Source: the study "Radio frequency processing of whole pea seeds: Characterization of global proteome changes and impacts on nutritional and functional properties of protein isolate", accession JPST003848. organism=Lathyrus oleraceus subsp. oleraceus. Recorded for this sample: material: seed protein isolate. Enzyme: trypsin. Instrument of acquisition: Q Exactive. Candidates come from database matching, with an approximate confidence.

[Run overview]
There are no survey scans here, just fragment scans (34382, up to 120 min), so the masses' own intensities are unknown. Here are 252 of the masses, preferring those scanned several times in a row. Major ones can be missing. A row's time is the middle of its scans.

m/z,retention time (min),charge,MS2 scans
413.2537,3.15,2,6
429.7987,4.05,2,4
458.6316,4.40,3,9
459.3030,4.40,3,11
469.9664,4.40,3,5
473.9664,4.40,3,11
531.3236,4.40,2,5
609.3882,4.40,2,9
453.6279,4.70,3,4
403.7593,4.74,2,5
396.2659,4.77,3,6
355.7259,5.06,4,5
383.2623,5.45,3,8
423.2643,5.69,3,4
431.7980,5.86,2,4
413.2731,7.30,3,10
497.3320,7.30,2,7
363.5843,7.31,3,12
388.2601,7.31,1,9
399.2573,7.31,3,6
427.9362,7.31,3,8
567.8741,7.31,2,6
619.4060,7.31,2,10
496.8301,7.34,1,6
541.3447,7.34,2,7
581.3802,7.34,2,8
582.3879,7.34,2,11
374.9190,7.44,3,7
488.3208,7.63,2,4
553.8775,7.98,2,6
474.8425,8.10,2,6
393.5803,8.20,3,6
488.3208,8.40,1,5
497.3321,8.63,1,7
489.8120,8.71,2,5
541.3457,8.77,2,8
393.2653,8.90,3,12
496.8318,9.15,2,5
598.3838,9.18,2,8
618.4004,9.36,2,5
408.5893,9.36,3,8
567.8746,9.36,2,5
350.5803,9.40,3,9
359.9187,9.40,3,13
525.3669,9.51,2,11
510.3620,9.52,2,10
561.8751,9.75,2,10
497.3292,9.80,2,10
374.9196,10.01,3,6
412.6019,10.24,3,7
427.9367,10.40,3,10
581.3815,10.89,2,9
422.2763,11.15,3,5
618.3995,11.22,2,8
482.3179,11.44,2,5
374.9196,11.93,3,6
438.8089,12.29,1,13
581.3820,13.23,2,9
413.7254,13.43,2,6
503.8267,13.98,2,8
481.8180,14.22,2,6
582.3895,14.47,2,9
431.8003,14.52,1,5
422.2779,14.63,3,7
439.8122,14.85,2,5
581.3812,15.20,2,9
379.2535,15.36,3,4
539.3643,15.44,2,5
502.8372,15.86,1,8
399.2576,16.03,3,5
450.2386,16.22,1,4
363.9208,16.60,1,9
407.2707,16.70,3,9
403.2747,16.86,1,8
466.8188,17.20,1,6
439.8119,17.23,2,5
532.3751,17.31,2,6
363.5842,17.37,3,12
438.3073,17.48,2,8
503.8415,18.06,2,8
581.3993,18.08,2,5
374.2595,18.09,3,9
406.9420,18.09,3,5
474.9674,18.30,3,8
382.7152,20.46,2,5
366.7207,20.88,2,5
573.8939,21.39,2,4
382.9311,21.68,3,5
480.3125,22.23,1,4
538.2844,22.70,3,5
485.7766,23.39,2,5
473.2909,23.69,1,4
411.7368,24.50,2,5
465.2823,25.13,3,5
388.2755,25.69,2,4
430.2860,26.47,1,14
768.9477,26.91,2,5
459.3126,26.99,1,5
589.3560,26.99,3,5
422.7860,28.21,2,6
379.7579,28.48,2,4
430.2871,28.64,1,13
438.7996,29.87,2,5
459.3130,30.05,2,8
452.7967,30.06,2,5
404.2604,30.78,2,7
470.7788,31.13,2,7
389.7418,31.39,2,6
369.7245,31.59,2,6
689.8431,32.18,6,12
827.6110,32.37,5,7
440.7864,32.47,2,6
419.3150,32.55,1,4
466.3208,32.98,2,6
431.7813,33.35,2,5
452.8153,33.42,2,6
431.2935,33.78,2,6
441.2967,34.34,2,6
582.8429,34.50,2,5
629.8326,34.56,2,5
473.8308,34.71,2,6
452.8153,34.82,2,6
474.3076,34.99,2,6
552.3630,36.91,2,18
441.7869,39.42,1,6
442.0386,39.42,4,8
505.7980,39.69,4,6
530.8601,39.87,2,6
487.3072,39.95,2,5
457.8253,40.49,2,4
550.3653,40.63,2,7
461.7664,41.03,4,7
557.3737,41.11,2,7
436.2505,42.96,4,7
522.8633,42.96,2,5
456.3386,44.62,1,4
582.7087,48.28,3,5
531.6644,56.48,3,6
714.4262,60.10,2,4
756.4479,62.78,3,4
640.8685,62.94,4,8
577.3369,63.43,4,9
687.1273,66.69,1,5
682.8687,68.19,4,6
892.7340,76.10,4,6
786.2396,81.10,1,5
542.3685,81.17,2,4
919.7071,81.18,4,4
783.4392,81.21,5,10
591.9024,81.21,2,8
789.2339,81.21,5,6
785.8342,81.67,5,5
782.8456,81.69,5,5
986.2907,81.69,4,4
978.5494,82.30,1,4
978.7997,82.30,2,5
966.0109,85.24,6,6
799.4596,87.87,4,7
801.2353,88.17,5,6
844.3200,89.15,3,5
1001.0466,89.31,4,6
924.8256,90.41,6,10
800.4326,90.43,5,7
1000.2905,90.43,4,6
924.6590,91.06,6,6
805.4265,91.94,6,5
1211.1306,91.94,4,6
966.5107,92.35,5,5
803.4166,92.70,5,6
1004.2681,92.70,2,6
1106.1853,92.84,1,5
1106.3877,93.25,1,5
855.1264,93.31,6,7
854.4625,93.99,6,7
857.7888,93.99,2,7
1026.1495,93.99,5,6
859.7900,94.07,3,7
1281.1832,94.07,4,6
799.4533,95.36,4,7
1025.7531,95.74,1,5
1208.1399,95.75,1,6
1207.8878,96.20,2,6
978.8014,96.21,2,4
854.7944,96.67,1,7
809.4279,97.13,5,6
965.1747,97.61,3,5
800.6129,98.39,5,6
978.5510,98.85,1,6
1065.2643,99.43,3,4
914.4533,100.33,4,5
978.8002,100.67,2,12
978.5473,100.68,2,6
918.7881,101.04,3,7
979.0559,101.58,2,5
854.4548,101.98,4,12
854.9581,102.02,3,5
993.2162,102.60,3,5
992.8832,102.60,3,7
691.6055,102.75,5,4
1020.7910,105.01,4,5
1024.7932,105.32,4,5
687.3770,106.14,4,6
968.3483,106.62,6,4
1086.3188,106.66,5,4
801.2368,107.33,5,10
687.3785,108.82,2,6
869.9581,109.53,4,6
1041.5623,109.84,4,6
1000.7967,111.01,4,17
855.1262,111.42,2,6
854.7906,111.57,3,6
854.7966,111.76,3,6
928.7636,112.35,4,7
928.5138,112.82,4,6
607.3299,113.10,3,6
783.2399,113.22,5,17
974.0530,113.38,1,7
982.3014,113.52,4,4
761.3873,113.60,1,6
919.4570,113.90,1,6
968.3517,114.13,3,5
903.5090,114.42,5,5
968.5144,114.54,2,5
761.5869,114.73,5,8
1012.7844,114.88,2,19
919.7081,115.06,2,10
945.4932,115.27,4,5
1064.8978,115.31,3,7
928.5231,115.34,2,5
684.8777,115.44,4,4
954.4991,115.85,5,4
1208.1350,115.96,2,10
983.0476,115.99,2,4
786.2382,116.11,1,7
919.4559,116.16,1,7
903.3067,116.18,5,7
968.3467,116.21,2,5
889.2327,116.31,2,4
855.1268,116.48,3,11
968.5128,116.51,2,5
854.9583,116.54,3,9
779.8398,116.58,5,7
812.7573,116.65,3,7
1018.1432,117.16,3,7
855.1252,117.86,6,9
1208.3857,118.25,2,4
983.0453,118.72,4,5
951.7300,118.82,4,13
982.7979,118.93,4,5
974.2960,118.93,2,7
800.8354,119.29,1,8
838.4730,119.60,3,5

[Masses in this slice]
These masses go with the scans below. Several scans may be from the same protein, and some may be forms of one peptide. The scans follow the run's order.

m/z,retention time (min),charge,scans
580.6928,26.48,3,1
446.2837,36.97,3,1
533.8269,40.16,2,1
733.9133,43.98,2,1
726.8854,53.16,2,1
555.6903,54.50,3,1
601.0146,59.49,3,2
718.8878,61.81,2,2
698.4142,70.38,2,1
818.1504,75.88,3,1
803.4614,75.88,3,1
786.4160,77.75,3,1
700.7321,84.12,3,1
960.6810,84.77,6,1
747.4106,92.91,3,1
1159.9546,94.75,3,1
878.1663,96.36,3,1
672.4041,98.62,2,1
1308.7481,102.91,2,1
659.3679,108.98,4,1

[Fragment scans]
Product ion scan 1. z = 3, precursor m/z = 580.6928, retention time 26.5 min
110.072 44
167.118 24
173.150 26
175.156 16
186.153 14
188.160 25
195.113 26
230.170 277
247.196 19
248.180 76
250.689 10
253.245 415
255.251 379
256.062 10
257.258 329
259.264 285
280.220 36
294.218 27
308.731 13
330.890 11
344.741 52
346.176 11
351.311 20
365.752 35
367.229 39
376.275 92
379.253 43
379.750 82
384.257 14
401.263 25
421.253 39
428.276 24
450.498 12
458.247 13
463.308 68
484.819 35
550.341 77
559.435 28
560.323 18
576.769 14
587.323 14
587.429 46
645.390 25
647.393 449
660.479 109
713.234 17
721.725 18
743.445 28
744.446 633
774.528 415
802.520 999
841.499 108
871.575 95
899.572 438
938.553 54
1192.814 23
Best match: [TMT6plex]-K[TMT6plex]TNPPPPSSK[TMT6plex]
Assignment confidence: near certain
Protein: RRM domain-containing protein (KIW84_011376, A0A9D5BER9)
Annotation:
- 167.118: int(PP-CO)
- 195.113: int(PP)
- 230.170: cleaved tag
- 294.218: b1++
- 344.741: b2++
- 376.275: y1+
- 421.253: y6++
- 463.308: y2+
- 550.341: y3+
- 559.435: a1+
- 587.429: b1+
- 647.393: y4+
- 660.479: a2+
- 744.446: y5+
- 774.528: a3+
- 802.520: b3+
- 841.499: y6+
- 871.575: a4+
- 899.572: b4+
- 938.553: y7+

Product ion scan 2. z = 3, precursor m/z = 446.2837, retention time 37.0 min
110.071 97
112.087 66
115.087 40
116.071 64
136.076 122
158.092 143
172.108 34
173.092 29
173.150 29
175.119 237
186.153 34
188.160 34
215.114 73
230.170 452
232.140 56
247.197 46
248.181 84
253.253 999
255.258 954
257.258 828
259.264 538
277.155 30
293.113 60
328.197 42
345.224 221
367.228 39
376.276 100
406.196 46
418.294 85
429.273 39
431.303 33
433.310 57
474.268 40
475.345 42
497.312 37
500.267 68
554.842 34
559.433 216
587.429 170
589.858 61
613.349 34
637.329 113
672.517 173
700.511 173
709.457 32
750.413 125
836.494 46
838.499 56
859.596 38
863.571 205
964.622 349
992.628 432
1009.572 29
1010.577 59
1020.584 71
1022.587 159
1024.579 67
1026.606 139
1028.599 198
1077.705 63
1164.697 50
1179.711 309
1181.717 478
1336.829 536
Best match: [TMT6plex]-K[TMT6plex]IYEIGR
Assignment confidence: near certain
Protein: Glutathione S-transferase (KIW84_010133, A0A9D4YMK6)
Annotation:
- 112.087: Imm-R-NH3
- 136.076: Imm-Y
- 158.092: y1-NH3+
- 175.119: y1+
- 215.114: y2-NH3+
- 230.170: cleaved tag
- 232.140: y2+
- 328.197: y3-NH3+
- 345.224: y3+
- 406.196: int(IYE)
- 474.268: y4+
- 559.433: a1+
- 587.429: b1+
- 637.329: y5+
- 672.517: a2+
- 700.511: b2+
- 750.413: y6+
- 863.571: b3+
- 1336.829: precursor+

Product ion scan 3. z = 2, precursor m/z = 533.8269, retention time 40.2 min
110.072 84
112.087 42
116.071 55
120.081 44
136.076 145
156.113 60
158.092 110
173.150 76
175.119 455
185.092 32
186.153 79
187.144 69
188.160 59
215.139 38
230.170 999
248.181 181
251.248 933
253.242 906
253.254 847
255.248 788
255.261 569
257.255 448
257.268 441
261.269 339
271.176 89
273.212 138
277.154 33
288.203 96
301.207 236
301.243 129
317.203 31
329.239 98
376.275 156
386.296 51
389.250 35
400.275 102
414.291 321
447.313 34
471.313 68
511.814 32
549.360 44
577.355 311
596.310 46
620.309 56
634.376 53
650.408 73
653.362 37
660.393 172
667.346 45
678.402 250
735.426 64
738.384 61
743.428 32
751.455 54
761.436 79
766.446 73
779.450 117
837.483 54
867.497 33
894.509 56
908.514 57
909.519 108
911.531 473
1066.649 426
Best match: [TMT6plex]-ALYTTIR
Assignment confidence: near certain
Protein: Annexin (KIW84_044884, A0A9D4XMD3)
Annotation:
- 112.087: Imm-R-NH3
- 136.076: Imm-Y
- 158.092: y1-NH3+
- 175.119: y1+
- 230.170: cleaved tag
- 271.176: y2-NH3+
- 273.212: a1+
- 288.203: y2+
- 301.207: b1+
- 386.296: a2+
- 389.250: y3+
- 414.291: b2+
- 549.360: a3+
- 577.355: b3+
- 650.408: a4+
- 653.362: y5+
- 660.393: b4-H2O+
- 678.402: b4+
- 751.455: a5+
- 761.436: b5-H2O+
- 766.446: y6+
- 779.450: b5+
- 1066.649: precursor+

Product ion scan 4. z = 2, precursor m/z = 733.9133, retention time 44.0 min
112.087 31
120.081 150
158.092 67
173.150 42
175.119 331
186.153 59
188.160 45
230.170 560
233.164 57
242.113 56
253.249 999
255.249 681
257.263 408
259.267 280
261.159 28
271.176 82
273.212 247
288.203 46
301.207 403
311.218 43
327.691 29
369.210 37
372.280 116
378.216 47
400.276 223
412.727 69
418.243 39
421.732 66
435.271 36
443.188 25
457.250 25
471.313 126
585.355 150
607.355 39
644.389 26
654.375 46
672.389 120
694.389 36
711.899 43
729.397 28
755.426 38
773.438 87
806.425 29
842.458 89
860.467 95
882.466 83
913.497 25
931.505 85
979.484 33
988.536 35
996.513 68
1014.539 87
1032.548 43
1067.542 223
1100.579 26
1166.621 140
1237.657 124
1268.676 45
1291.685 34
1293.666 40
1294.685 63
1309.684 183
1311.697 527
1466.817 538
Best match: [TMT6plex]-AVANSTSATFLR
Assignment confidence: near certain
Protein: 26S proteasome regulatory subunit 4 A (KIW84_031837, A0A9D5AVR9)
Annotation:
- 112.087: Imm-R-NH3
- 120.081: Imm-F
- 158.092: y1-NH3+
- 175.119: y1+
- 230.170: cleaved tag
- 271.176: y2-NH3+
- 273.212: a1+
- 288.203: y2+
- 301.207: b1+
- 372.280: a2+
- 400.276: b2+
- 418.243: y3-NH3+
- 435.271: y3+
- 471.313: b3+
- 585.355: b4+
- 607.355: y5+
- 644.389: a5+
- 654.375: b5-H2O+
- 672.389: b5+
- 694.389: y6+
- 755.426: b6-H2O+
- 773.438: b6+
- 842.458: b7-H2O+
- 860.467: b7+
- 882.466: y8+
- 913.497: b8-H2O+
- 931.505: b8+
- 979.484: y9-NH3+
- 996.513: y9+
- 1014.539: b9-H2O+
- 1032.548: b9+
- 1067.542: y10+
- 1166.621: y11+
- 1466.817: precursor+

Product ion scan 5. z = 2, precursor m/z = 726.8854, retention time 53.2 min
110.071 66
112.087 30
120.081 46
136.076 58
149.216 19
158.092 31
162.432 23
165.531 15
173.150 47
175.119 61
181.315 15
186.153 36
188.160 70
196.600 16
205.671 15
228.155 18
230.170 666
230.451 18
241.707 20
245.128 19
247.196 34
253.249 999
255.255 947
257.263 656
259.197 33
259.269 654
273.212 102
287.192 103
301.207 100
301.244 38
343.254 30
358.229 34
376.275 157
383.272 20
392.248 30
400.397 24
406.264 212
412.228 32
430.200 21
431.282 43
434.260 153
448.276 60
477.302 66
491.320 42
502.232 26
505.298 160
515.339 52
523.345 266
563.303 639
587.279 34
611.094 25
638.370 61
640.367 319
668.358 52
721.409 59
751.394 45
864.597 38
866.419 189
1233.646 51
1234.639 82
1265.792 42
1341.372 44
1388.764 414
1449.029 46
Best match: [TMT6plex]-GFAYM[Oxidation]DFK[TMT6plex]
Assignment confidence: near certain
Protein: RRM domain-containing protein (KIW84_074014, A0A9D4VQF2)
Annotation:
- 120.081: Imm-F
- 136.076: Imm-Y
- 230.170: cleaved tag
- 259.197: a1+
- 287.192: b1+
- 376.275: y1+
- 406.264: a2+
- 434.260: b2+
- 477.302: a3+
- 505.298: b3+
- 523.345: y2+
- 638.370: y3+
- 640.367: a4+
- 668.358: b4+
- 721.409: y4-CH4SO+
- 751.394: b5-CH4SO+
- 866.419: b6-CH4SO+

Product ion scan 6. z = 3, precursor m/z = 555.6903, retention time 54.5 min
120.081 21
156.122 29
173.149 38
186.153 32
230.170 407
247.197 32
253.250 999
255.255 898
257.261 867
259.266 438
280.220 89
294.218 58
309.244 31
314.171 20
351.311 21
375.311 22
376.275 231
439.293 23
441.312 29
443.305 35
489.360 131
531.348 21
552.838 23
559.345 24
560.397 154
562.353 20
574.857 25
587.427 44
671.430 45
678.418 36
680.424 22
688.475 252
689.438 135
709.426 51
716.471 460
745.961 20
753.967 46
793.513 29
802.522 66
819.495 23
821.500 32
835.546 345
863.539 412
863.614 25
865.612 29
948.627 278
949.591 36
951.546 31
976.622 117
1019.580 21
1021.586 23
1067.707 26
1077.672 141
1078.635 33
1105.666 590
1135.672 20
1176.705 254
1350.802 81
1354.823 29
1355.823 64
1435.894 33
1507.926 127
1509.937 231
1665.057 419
Best match: [TMT6plex]-K[TMT6plex]EFIEALK[TMT6plex]
Assignment confidence: near certain
Protein: Glutathione S-transferase (KIW84_010133, A0A9D4YMK6)
Annotation:
- 120.081: Imm-F
- 230.170: cleaved tag
- 294.218: b1++
- 314.171: int(IEA)
- 376.275: y1+
- 489.360: y2+
- 560.397: y3+
- 587.427: b1+
- 671.430: y4-H2O+
- 688.475: a2+
- 689.438: y4+
- 716.471: b2+
- 802.522: y5+
- 835.546: a3+
- 863.539: b3+
- 948.627: a4+
- 949.591: y6+
- 976.622: b4+
- 1077.672: a5+
- 1078.635: y7+
- 1105.666: b5+
- 1176.705: b6+
- 1665.057: precursor+

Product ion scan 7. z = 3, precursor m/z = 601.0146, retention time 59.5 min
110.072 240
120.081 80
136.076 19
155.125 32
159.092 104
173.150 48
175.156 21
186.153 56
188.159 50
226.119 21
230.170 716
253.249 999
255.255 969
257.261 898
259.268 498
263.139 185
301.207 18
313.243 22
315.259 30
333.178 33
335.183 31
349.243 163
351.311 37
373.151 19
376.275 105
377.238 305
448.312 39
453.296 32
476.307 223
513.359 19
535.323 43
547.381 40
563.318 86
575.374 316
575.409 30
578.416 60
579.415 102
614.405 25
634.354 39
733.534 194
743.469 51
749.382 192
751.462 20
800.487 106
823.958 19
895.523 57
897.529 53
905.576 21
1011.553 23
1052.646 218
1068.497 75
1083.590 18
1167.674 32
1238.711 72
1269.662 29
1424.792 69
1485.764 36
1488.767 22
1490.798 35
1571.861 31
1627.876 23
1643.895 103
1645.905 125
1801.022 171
Best match: [TMT6plex]-FWADFGDK[TMT6plex]K[TMT6plex]
Assignment confidence: near certain
Protein: Glutathione S-transferase (KIW84_010133, A0A9D4YMK6)
Annotation:
- 120.081: Imm-F
- 159.092: Imm-W
- 230.170: cleaved tag
- 349.243: a1+
- 373.151: int(WAD)
- 376.275: y1+
- 377.238: b1+
- 453.296: y4++
- 535.323: a2+
- 563.318: b2+
- 634.354: b3+
- 733.534: y2+
- 749.382: b4+
- 905.576: y4+
- 1052.646: y5+
- 1068.497: b7+
- 1167.674: y6+
- 1238.711: y7+
- 1424.792: y8+
- 1801.022: precursor+

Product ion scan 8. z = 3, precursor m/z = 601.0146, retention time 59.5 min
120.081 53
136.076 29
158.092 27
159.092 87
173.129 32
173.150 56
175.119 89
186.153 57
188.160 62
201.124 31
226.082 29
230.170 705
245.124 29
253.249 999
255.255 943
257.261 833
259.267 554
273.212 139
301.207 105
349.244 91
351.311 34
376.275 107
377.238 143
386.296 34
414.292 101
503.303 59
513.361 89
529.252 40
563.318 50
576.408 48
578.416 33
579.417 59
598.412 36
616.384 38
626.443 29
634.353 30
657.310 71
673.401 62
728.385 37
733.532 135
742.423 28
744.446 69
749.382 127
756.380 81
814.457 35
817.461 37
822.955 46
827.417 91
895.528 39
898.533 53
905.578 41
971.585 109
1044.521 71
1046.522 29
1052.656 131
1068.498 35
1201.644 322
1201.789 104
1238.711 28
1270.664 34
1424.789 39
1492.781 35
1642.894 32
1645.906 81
Same precursor as scan 7 and at about the same time. Shared peaks include scan 7's b4+, b7+, y1+, y2+, y4+, y5+, y7+ and y8+.
Best match: [TMT6plex]-FWADFGDK[TMT6plex]K[TMT6plex]
Assignment confidence: very likely
Protein: Glutathione S-transferase (KIW84_010133, A0A9D4YMK6)
Annotation:
- 120.081: Imm-F
- 159.092: Imm-W
- 230.170: cleaved tag
- 349.244: a1+
- 376.275: y1+
- 377.238: b1+
- 563.318: b2+
- 634.353: b3+
- 733.532: y2+
- 749.382: b4+
- 905.578: y4+
- 1052.656: y5+
- 1068.498: b7+
- 1238.711: y7+
- 1424.789: y8+

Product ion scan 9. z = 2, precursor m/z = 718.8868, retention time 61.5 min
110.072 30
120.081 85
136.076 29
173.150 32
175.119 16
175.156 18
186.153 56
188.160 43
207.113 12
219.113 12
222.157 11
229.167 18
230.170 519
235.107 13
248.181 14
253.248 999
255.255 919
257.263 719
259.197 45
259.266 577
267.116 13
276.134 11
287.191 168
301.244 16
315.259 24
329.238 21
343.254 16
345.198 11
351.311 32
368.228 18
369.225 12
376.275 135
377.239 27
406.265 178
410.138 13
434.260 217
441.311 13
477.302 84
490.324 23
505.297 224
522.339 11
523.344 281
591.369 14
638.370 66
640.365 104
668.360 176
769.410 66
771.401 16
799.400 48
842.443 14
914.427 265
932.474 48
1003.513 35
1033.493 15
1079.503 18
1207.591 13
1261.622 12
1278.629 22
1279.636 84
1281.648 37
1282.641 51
Relative to scan 5, the neutral mass is about 16.00 Da lighter. Shared peaks include that scan's b1+, b2+, b3+, b4+, y1+, y2+ and y3+.
Best match: [TMT6plex]-GFAYMDFK[TMT6plex]
Assignment confidence: near certain
Protein: RRM domain-containing protein (KIW84_074014, A0A9D4VQF2)
Annotation:
- 120.081: Imm-F
- 136.076: Imm-Y
- 230.170: cleaved tag
- 259.197: a1+
- 287.191: b1+
- 376.275: y1+
- 406.265: a2+
- 410.138: int(YMD)
- 434.260: b2+
- 477.302: a3+
- 505.297: b3+
- 523.344: y2+
- 638.370: y3+
- 640.365: a4+
- 668.360: b4+
- 769.410: y4+
- 771.401: a5+
- 799.400: b5+
- 914.427: b6+
- 932.474: y5+
- 1003.513: y6+

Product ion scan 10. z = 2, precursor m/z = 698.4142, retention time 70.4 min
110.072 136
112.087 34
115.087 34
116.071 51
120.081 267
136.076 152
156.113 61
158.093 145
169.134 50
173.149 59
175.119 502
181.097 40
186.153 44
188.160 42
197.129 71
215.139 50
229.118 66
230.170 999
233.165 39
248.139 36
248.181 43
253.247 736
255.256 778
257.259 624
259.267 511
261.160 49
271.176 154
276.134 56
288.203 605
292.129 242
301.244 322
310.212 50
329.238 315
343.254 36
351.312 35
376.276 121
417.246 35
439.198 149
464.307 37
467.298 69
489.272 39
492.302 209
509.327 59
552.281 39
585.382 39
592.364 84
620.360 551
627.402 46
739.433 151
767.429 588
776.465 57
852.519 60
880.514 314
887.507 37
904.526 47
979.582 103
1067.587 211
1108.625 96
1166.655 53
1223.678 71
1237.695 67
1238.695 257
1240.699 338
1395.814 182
Best match: [TMT6plex]-VYQFIVEIR
Assignment confidence: near certain
Protein: Glutathione S-transferase (KIW84_010133, A0A9D4YMK6)
Annotation:
- 112.087: Imm-R-NH3
- 120.081: Imm-F
- 136.076: Imm-Y
- 158.093: y1-NH3+
- 175.119: y1+
- 229.118: int(VE)
- 230.170: cleaved tag
- 233.165: int(FI-CO)
- 248.139: int(QF-CO)
- 261.160: int(FI)
- 271.176: y2-NH3+
- 276.134: int(QF)
- 288.203: y2+
- 292.129: int(YQ)
- 301.244: a1+
- 329.238: b1+
- 417.246: y3+
- 439.198: int(YQF)
- 464.307: a2+
- 489.272: int(FIVE)
- 492.302: b2+
- 552.281: int(YQFI)
- 592.364: a3+
- 620.360: b3+
- 739.433: a4+
- 767.429: b4+
- 776.465: y6+
- 852.519: a5+
- 880.514: b5+
- 887.507: y7-NH3+
- 904.526: y7+
- 979.582: b6+
- 1067.587: y8+
- 1108.625: b7+
- 1395.814: precursor+

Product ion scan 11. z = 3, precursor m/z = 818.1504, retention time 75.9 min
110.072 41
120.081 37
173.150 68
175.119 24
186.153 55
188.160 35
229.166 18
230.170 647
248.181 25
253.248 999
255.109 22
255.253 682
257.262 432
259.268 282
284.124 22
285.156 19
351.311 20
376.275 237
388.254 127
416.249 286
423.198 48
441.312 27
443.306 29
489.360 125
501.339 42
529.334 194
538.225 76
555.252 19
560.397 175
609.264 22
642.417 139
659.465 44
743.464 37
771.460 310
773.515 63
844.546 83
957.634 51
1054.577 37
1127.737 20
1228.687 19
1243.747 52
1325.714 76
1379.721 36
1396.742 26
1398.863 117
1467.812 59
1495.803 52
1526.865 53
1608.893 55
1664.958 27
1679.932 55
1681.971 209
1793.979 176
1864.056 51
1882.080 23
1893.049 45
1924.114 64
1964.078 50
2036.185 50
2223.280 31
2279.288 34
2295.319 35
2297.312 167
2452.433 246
Best match: [TMT6plex]-WILEPADRDAVLANVALK[TMT6plex]
Assignment confidence: near certain
Protein: Annexin (KIW84_044884, A0A9D4XMD3)
Annotation:
- 230.170: cleaved tag
- 284.124: int(PAD)
- 285.156: int(ANV)
- 376.275: y1+
- 388.254: a1+
- 416.249: b1+
- 489.360: y2+
- 501.339: a2+
- 529.334: b2+
- 555.252: int(PADRD)
- 560.397: y3+
- 642.417: b3+
- 659.465: y4+
- 743.464: a4+
- 771.460: b4+
- 773.515: y5+
- 844.546: y6+
- 957.634: y7+
- 1054.577: b7+
- 1127.737: y9+
- 1325.714: b9+
- 1379.721: b10-NH3+
- 1396.742: b10+
- 1398.863: y11+
- 1467.812: a11+
- 1495.803: b11+
- 1608.893: b12+
- 1664.958: y14-NH3+
- 1679.932: b13+
- 1681.971: y14+
- 1793.979: b14+
- 1893.049: b15+
- 1924.114: y16+
- 1964.078: b16+
- 2452.433: precursor+

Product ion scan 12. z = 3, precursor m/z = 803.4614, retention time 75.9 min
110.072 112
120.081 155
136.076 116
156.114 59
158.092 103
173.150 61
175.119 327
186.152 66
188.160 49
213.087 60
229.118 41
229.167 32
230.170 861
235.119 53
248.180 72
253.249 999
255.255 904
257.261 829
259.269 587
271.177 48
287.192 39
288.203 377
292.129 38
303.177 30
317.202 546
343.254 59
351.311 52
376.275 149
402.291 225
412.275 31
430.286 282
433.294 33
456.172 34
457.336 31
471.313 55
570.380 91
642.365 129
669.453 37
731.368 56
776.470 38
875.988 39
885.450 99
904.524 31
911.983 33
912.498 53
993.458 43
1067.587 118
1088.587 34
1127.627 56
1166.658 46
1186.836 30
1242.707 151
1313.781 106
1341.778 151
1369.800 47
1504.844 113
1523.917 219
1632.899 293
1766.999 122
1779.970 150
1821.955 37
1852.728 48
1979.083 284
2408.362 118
Against scan 10, the neutral mass is about 1012.55 Da heavier. The peaks in common include that scan's y1+, y2+, y6+, y7+ and y8+. Moved by the same mass: scan 10's b1+ to 1341.778 (b8+ here), b2+ to 1504.844 (b9+ here), b3+ to 1632.899 (b10+ here), b4+ to 1779.970 (b11+ here).
Best match: [TMT6plex]-SIPDQDK[TMT6plex]VYQFIVEIR
Assignment confidence: near certain
Protein: Glutathione S-transferase (KIW84_010133, A0A9D4YMK6)
Annotation:
- 120.081: Imm-F
- 136.076: Imm-Y
- 158.092: y1-NH3+
- 175.119: y1+
- 213.087: int(PD)
- 229.118: int(VE)
- 230.170: cleaved tag
- 271.177: y2-NH3+
- 288.203: y2+
- 292.129: int(YQ)
- 317.202: b1+
- 402.291: a2+
- 412.275: b2-H2O+
- 430.286: b2+
- 456.172: int(PDQD)
- 457.336: int(K[TMT6plex]V)
- 642.365: b4+
- 776.470: y6+
- 885.450: b6+
- 904.524: y7+
- 912.498: int(PDQDK[TMT6plex]V)
- 1067.587: y8+
- 1166.658: y9+
- 1242.707: b7+
- 1313.781: a8+
- 1341.778: b8+
- 1504.844: b9+
- 1523.917: y10+
- 1632.899: b10+
- 1766.999: y12+
- 1779.970: b11+
- 1979.083: y14+
- 2408.362: precursor+

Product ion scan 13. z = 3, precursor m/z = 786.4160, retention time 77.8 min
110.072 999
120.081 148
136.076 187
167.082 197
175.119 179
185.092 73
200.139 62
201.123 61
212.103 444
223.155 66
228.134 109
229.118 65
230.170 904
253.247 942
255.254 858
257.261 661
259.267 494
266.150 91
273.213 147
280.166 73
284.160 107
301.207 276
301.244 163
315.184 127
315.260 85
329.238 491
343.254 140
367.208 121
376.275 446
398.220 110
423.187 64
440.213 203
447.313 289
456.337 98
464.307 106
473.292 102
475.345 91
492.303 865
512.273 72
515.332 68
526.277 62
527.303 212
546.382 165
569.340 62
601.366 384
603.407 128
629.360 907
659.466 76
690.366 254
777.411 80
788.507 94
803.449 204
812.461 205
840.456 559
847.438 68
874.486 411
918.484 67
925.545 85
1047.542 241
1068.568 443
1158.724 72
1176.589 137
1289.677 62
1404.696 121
Best match: [+229.1629]-VYHPNIDLEGNVC[+45.9877]LNILR
Assignment confidence: very likely
Protein: CAAX prenyl protease (KIW84_024673, A0A9D4YM61)
Annotation:
- 110.072: Imm-H
- 136.076: Imm-Y
- 175.119: y1+
- 230.170: cleaved tag
- 301.244: a1+
- 315.184: b3++
- 329.238: b1+
- 440.213: int(PNID)
- 464.307: a2+
- 492.303: b2+
- 515.332: y4+
- 526.277: b7-NH3++
- 601.366: a3+
- 629.360: b3+
- 777.411: y6+
- 812.461: a5+
- 840.456: b5+
- 1047.542: y9+
- 1068.568: b7+
- 1176.589: y10+
- 1289.677: y11+
- 1404.696: y12+

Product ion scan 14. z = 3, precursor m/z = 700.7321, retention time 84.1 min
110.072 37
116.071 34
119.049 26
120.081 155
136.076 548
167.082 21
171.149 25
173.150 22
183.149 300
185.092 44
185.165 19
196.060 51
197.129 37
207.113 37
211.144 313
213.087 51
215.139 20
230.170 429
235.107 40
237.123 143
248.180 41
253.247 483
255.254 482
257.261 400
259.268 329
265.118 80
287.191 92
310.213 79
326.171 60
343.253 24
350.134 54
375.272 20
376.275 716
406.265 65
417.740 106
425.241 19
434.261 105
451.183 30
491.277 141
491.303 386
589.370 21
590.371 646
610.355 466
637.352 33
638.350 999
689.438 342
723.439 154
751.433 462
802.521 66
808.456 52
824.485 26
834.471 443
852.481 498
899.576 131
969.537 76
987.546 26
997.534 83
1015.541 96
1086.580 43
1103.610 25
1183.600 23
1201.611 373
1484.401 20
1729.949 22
Best match: [TMT6plex]-GFGFITYADPLVVDK[TMT6plex]
Assignment confidence: near certain
Protein: RRM domain-containing protein (KIW84_011376, A0A9D5BER9)
Annotation:
- 120.081: Imm-F
- 136.076: Imm-Y
- 183.149: int(PL-CO)
- 185.092: int(DP-CO)
- 197.129: int(IT-H2O)
- 207.113: int(YA-CO)
- 211.144: int(PL)
- 213.087: int(DP)
- 215.139: int(IT)
- 230.170: cleaved tag
- 235.107: int(YA)
- 237.123: int(TY-CO)
- 265.118: int(TY)
- 287.191: b1+
- 310.213: int(PLV)
- 326.171: int(DPL)
- 350.134: int(YAD)
- 376.275: y1+
- 406.265: a2+
- 425.241: int(DPLV)
- 434.261: b2+
- 451.183: int(TYAD)
- 491.277: b3+
- 491.303: y2+
- 590.371: y3+
- 610.355: a4+
- 638.350: b4+
- 689.438: y4+
- 723.439: a5+
- 751.433: b5+
- 802.521: y5+
- 824.485: a6+
- 834.471: b6-H2O+
- 852.481: b6+
- 899.576: y6+
- 987.546: a7+
- 997.534: b7-H2O+
- 1015.541: b7+
- 1086.580: b8+
- 1183.600: b9-H2O+
- 1201.611: b9+

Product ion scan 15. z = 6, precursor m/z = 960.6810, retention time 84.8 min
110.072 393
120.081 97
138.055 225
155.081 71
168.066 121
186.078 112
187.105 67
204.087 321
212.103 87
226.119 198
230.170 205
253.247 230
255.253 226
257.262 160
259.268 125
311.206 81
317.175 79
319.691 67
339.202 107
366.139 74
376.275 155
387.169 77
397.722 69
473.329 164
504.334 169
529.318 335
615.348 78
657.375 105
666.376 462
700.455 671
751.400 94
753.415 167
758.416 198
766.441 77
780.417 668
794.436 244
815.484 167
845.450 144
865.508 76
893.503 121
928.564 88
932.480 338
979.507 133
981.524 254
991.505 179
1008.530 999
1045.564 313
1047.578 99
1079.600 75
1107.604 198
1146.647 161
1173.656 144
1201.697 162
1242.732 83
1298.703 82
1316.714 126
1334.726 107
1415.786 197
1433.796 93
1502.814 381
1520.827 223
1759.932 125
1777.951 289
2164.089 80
Best match: unknown

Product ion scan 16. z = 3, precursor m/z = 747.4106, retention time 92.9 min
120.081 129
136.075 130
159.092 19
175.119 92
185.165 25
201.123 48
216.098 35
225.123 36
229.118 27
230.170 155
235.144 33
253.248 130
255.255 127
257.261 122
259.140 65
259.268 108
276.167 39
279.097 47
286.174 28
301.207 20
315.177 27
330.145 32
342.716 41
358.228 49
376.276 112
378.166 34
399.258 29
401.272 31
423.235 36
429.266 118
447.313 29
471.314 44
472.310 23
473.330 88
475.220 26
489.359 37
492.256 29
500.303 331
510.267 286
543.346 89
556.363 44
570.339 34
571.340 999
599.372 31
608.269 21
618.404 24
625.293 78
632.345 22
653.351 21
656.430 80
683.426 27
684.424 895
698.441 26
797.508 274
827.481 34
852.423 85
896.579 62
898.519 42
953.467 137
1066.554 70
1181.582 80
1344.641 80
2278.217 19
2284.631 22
Best match: [TMT6plex]-GAAAAIIVYDITNLDSFTR
Assignment confidence: near certain
Protein: Ras- protein rhn1 (KIW84_021422, A0A9D4YDI4)
Annotation:
- 120.081: Imm-F
- 136.075: Imm-Y
- 175.119: y1+
- 201.123: int(DI-CO)
- 216.098: int(TN)
- 229.118: int(DI)
- 230.170: cleaved tag
- 259.140: y2-NH3+
- 276.167: y2+
- 279.097: int(YD)
- 358.228: b2+
- 378.166: int(VYD)
- 401.272: a3+
- 423.235: y3+
- 429.266: b3+
- 472.310: a4+
- 492.256: y4-H2O+
- 500.303: b4+
- 510.267: y4+
- 543.346: a5+
- 571.340: b5+
- 608.269: y5-NH3+
- 625.293: y5+
- 656.430: a6+
- 684.424: b6+
- 797.508: b7+
- 852.423: y7+
- 896.579: b8+
- 953.467: y8+
- 1066.554: y9+
- 1181.582: y10+
- 1344.641: y11+

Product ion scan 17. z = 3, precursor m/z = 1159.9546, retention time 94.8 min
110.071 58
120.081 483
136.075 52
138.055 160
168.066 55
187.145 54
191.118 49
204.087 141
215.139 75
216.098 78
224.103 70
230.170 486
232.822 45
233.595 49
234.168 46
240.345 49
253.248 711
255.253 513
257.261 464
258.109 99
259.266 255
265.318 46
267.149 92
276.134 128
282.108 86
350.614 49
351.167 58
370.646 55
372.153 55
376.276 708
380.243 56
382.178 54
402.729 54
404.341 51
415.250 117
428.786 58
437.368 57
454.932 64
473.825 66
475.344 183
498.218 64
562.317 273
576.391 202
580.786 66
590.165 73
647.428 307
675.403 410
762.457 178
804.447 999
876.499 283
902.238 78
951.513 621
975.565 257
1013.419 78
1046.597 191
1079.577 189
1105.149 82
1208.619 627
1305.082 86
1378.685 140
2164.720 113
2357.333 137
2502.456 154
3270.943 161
Best match: [TMT6plex]-GQFLEFQESTIGAAFFSQTLAVNDATVK[TMT6plex]
Assignment confidence: near certain
Protein: Ras- protein rhn1 (KIW84_021422, A0A9D4YDI4)
Annotation:
- 120.081: Imm-F
- 187.145: int(TI-CO)
- 215.139: int(TI)
- 216.098: int(SQ)
- 230.170: cleaved tag
- 258.109: int(QE)
- 276.134: int(QF)
- 376.276: y1+
- 382.178: int(FFS)
- 415.250: b2+
- 475.344: y2+
- 562.317: b3+
- 576.391: y3+
- 647.428: y4+
- 675.403: b4+
- 762.457: y5+
- 804.447: b5+
- 876.499: y6+
- 951.513: b6+
- 975.565: y7+
- 1046.597: y8+
- 1079.577: b7+
- 1208.619: b8+
- 1378.685: b10-H2O+

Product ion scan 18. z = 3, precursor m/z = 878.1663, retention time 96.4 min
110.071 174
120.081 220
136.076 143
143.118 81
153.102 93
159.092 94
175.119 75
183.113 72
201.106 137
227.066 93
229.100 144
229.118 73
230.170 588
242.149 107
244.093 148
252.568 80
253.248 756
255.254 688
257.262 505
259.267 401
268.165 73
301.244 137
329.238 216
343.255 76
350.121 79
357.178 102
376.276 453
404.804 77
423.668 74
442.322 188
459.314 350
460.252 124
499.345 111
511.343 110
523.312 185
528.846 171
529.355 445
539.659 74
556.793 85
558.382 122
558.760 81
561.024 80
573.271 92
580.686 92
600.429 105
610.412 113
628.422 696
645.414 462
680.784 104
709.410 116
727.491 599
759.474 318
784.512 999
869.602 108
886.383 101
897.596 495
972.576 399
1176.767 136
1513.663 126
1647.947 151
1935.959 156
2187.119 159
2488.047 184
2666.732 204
Best match: [TMT6plex]-VLSVVGLLQDEVDPMVSVM[Oxidation]K[TMT6plex]
Assignment confidence: near certain
Protein: 26S proteasome regulatory subunit 4 A (KIW84_031837, A0A9D5AVR9)
Annotation:
- 230.170: cleaved tag
- 301.244: a1+
- 329.238: b1+
- 357.178: int(LQD)
- 376.276: y1+
- 442.322: b2+
- 459.314: y2-CH4SO+
- 511.343: b3-H2O+
- 523.312: y2+
- 529.355: b3+
- 558.382: y3-CH4SO+
- 600.429: a4+
- 610.412: b4-H2O+
- 628.422: b4+
- 645.414: y4-CH4SO+
- 709.410: y4+
- 727.491: b5+
- 784.512: b6+
- 869.602: a7+
- 897.596: b7+
- 972.576: y7-CH4SO+

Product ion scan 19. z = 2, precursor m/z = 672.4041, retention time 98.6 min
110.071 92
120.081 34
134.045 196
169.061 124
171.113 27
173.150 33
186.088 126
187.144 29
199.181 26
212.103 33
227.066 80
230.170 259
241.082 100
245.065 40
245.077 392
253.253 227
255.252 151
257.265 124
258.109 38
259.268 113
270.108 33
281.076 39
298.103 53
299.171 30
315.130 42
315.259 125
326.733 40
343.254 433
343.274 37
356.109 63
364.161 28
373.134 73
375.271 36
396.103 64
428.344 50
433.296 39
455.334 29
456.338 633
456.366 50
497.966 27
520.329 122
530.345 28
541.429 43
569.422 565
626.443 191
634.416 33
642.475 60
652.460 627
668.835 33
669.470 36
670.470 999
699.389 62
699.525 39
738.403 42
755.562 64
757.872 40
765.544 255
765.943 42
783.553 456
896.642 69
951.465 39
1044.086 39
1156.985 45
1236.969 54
Best match: [TMT6plex]-LLLTLLGQED
Assignment confidence: near certain
Protein: Annexin (KIW84_044884, A0A9D4XMD3)
Annotation:
- 134.045: y1+
- 171.113: int(LG)
- 186.088: int(GQ)
- 230.170: cleaved tag
- 245.077: y2-H2O+
- 258.109: int(QE)
- 299.171: int(LGQ)
- 315.130: int(GQE)
- 315.259: a1+
- 343.254: b1+
- 373.134: y3-H2O+
- 428.344: a2+
- 456.338: b2+
- 541.429: a3+
- 569.422: b3+
- 642.475: a4+
- 652.460: b4-H2O+
- 670.470: b4+
- 755.562: a5+
- 765.544: b5-H2O+
- 783.553: b5+
- 896.642: b6+

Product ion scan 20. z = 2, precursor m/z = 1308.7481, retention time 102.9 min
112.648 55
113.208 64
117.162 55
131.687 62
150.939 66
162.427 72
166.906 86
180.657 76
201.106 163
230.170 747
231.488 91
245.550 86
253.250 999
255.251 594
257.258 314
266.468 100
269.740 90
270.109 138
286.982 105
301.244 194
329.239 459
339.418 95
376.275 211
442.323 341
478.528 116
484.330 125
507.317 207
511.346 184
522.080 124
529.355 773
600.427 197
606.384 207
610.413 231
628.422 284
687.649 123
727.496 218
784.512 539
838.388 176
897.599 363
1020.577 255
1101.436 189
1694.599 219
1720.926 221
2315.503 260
Against scan 18, the neutral mass is about 16.00 Da lighter. The peaks in common include scan 18's b1+, b2+, b3+, b4+, b5+, b6+, b7+ and y1+. Moved by the same mass: that scan's y2+ to 507.317.
Best match: [TMT6plex]-VLSVVGLLQDEVDPMVSVMK[TMT6plex]
Assignment confidence: near certain
Protein: 26S proteasome regulatory subunit 4 A (KIW84_031837, A0A9D5AVR9)
Annotation:
- 230.170: cleaved tag
- 301.244: a1+
- 329.239: b1+
- 376.275: y1+
- 442.323: b2+
- 507.317: y2+
- 511.346: b3-H2O+
- 529.355: b3+
- 600.427: a4+
- 606.384: y3+
- 610.413: b4-H2O+
- 628.422: b4+
- 727.496: b5+
- 784.512: b6+
- 897.599: b7+
- 1020.577: y7+

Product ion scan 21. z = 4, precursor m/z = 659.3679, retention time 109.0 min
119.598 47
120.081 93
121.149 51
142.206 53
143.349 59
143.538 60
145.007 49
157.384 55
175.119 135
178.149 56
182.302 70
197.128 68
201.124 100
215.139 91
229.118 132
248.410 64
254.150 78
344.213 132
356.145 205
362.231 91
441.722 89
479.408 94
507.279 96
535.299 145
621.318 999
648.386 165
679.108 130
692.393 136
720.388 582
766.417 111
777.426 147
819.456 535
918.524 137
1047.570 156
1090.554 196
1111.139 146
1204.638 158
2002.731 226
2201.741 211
Best match: [TMT6plex]-NYNVVVEIASILSPEELFNVR
Assignment confidence: near certain
Protein: Annexin (KIW84_044884, A0A9D4XMD3)
Annotation:
- 120.081: Imm-F
- 175.119: y1+
- 201.124: int(SI)
- 229.118: int(VE)
- 344.213: b1+
- 356.145: int(PEE)
- 507.279: b2+
- 535.299: y4+
- 621.318: b3+
- 648.386: y5+
- 692.393: a4+
- 720.388: b4+
- 777.426: y6+
- 819.456: b5+
- 918.524: b6+
- 1047.570: b7+
- 1090.554: y9+

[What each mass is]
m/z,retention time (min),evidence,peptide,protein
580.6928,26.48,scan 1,[TMT6plex]-K[TMT6plex]TNPPPPSSK[TMT6plex],RRM domain-containing protein (A0A9D5BER9)
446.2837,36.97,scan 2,[TMT6plex]-K[TMT6plex]IYEIGR,Glutathione S-transferase (A0A9D4YMK6)
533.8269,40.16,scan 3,[TMT6plex]-ALYTTIR,Annexin (A0A9D4XMD3)
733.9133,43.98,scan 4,[TMT6plex]-AVANSTSATFLR,26S proteasome regulatory subunit 4 A (A0A9D5AVR9)
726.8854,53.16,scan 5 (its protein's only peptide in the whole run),[TMT6plex]-GFAYM[Oxidation]DFK[TMT6plex],RRM domain-containing protein (A0A9D4VQF2) (rests on one peptide)
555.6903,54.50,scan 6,[TMT6plex]-K[TMT6plex]EFIEALK[TMT6plex],Glutathione S-transferase (A0A9D4YMK6)
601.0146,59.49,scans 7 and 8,[TMT6plex]-FWADFGDK[TMT6plex]K[TMT6plex],Glutathione S-transferase (A0A9D4YMK6)
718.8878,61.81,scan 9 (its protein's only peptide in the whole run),[TMT6plex]-GFAYMDFK[TMT6plex],RRM domain-containing protein (A0A9D4VQF2) (rests on one peptide)
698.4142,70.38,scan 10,[TMT6plex]-VYQFIVEIR,Glutathione S-transferase (A0A9D4YMK6)
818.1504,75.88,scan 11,[TMT6plex]-WILEPADRDAVLANVALK[TMT6plex],Annexin (A0A9D4XMD3)
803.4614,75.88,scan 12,[TMT6plex]-SIPDQDK[TMT6plex]VYQFIVEIR,Glutathione S-transferase (A0A9D4YMK6)
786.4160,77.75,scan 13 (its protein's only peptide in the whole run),[+229.1629]-VYHPNIDLEGNVC[+45.9877]LNILR,CAAX prenyl protease (A0A9D4YM61) (rests on one peptide)
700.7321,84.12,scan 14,[TMT6plex]-GFGFITYADPLVVDK[TMT6plex],RRM domain-containing protein (A0A9D5BER9)
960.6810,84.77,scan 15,not assigned,-
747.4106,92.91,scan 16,[TMT6plex]-GAAAAIIVYDITNLDSFTR,Ras- protein rhn1 (A0A9D4YDI4)
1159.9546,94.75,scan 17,[TMT6plex]-GQFLEFQESTIGAAFFSQTLAVNDATVK[TMT6plex],Ras- protein rhn1 (A0A9D4YDI4)
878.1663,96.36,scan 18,[TMT6plex]-VLSVVGLLQDEVDPMVSVM[Oxidation]K[TMT6plex],26S proteasome regulatory subunit 4 A (A0A9D5AVR9)
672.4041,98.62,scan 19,[TMT6plex]-LLLTLLGQED,Annexin (A0A9D4XMD3)
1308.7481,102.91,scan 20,[TMT6plex]-VLSVVGLLQDEVDPMVSVMK[TMT6plex],26S proteasome regulatory subunit 4 A (A0A9D5AVR9)
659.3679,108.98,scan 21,[TMT6plex]-NYNVVVEIASILSPEELFNVR,Annexin (A0A9D4XMD3)

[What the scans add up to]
- Scans 1 and 14: 2 peptides of RRM domain-containing protein (KIW84_011376, A0A9D5BER9). These scans cover residues 92-106 and 218-227 of its 386 residues.
- Scans 2, 6, 7, 8, 10 and 12: 5 peptides of Glutathione S-transferase (KIW84_010133, A0A9D4YMK6). These scans cover residues 97-111, 126-133 and 198-213 of its 219 residues.
- Scans 3, 11, 19 and 21: 4 peptides of Annexin (KIW84_044884, A0A9D4XMD3). These scans cover residues 79-96, 100-120, 229-235 and 304-313 of its 313 residues.
- Scans 4, 18 and 20: 2 peptides of 26S proteasome regulatory subunit 4 A (KIW84_031837, A0A9D5AVR9). These scans cover residues 162-181 and 244-255 of its 446 residues.
- Scans 16 and 17: 2 peptides of Ras- protein rhn1 (KIW84_021422, A0A9D4YDI4). These scans cover residues 75-102 and 124-142 of its 241 residues.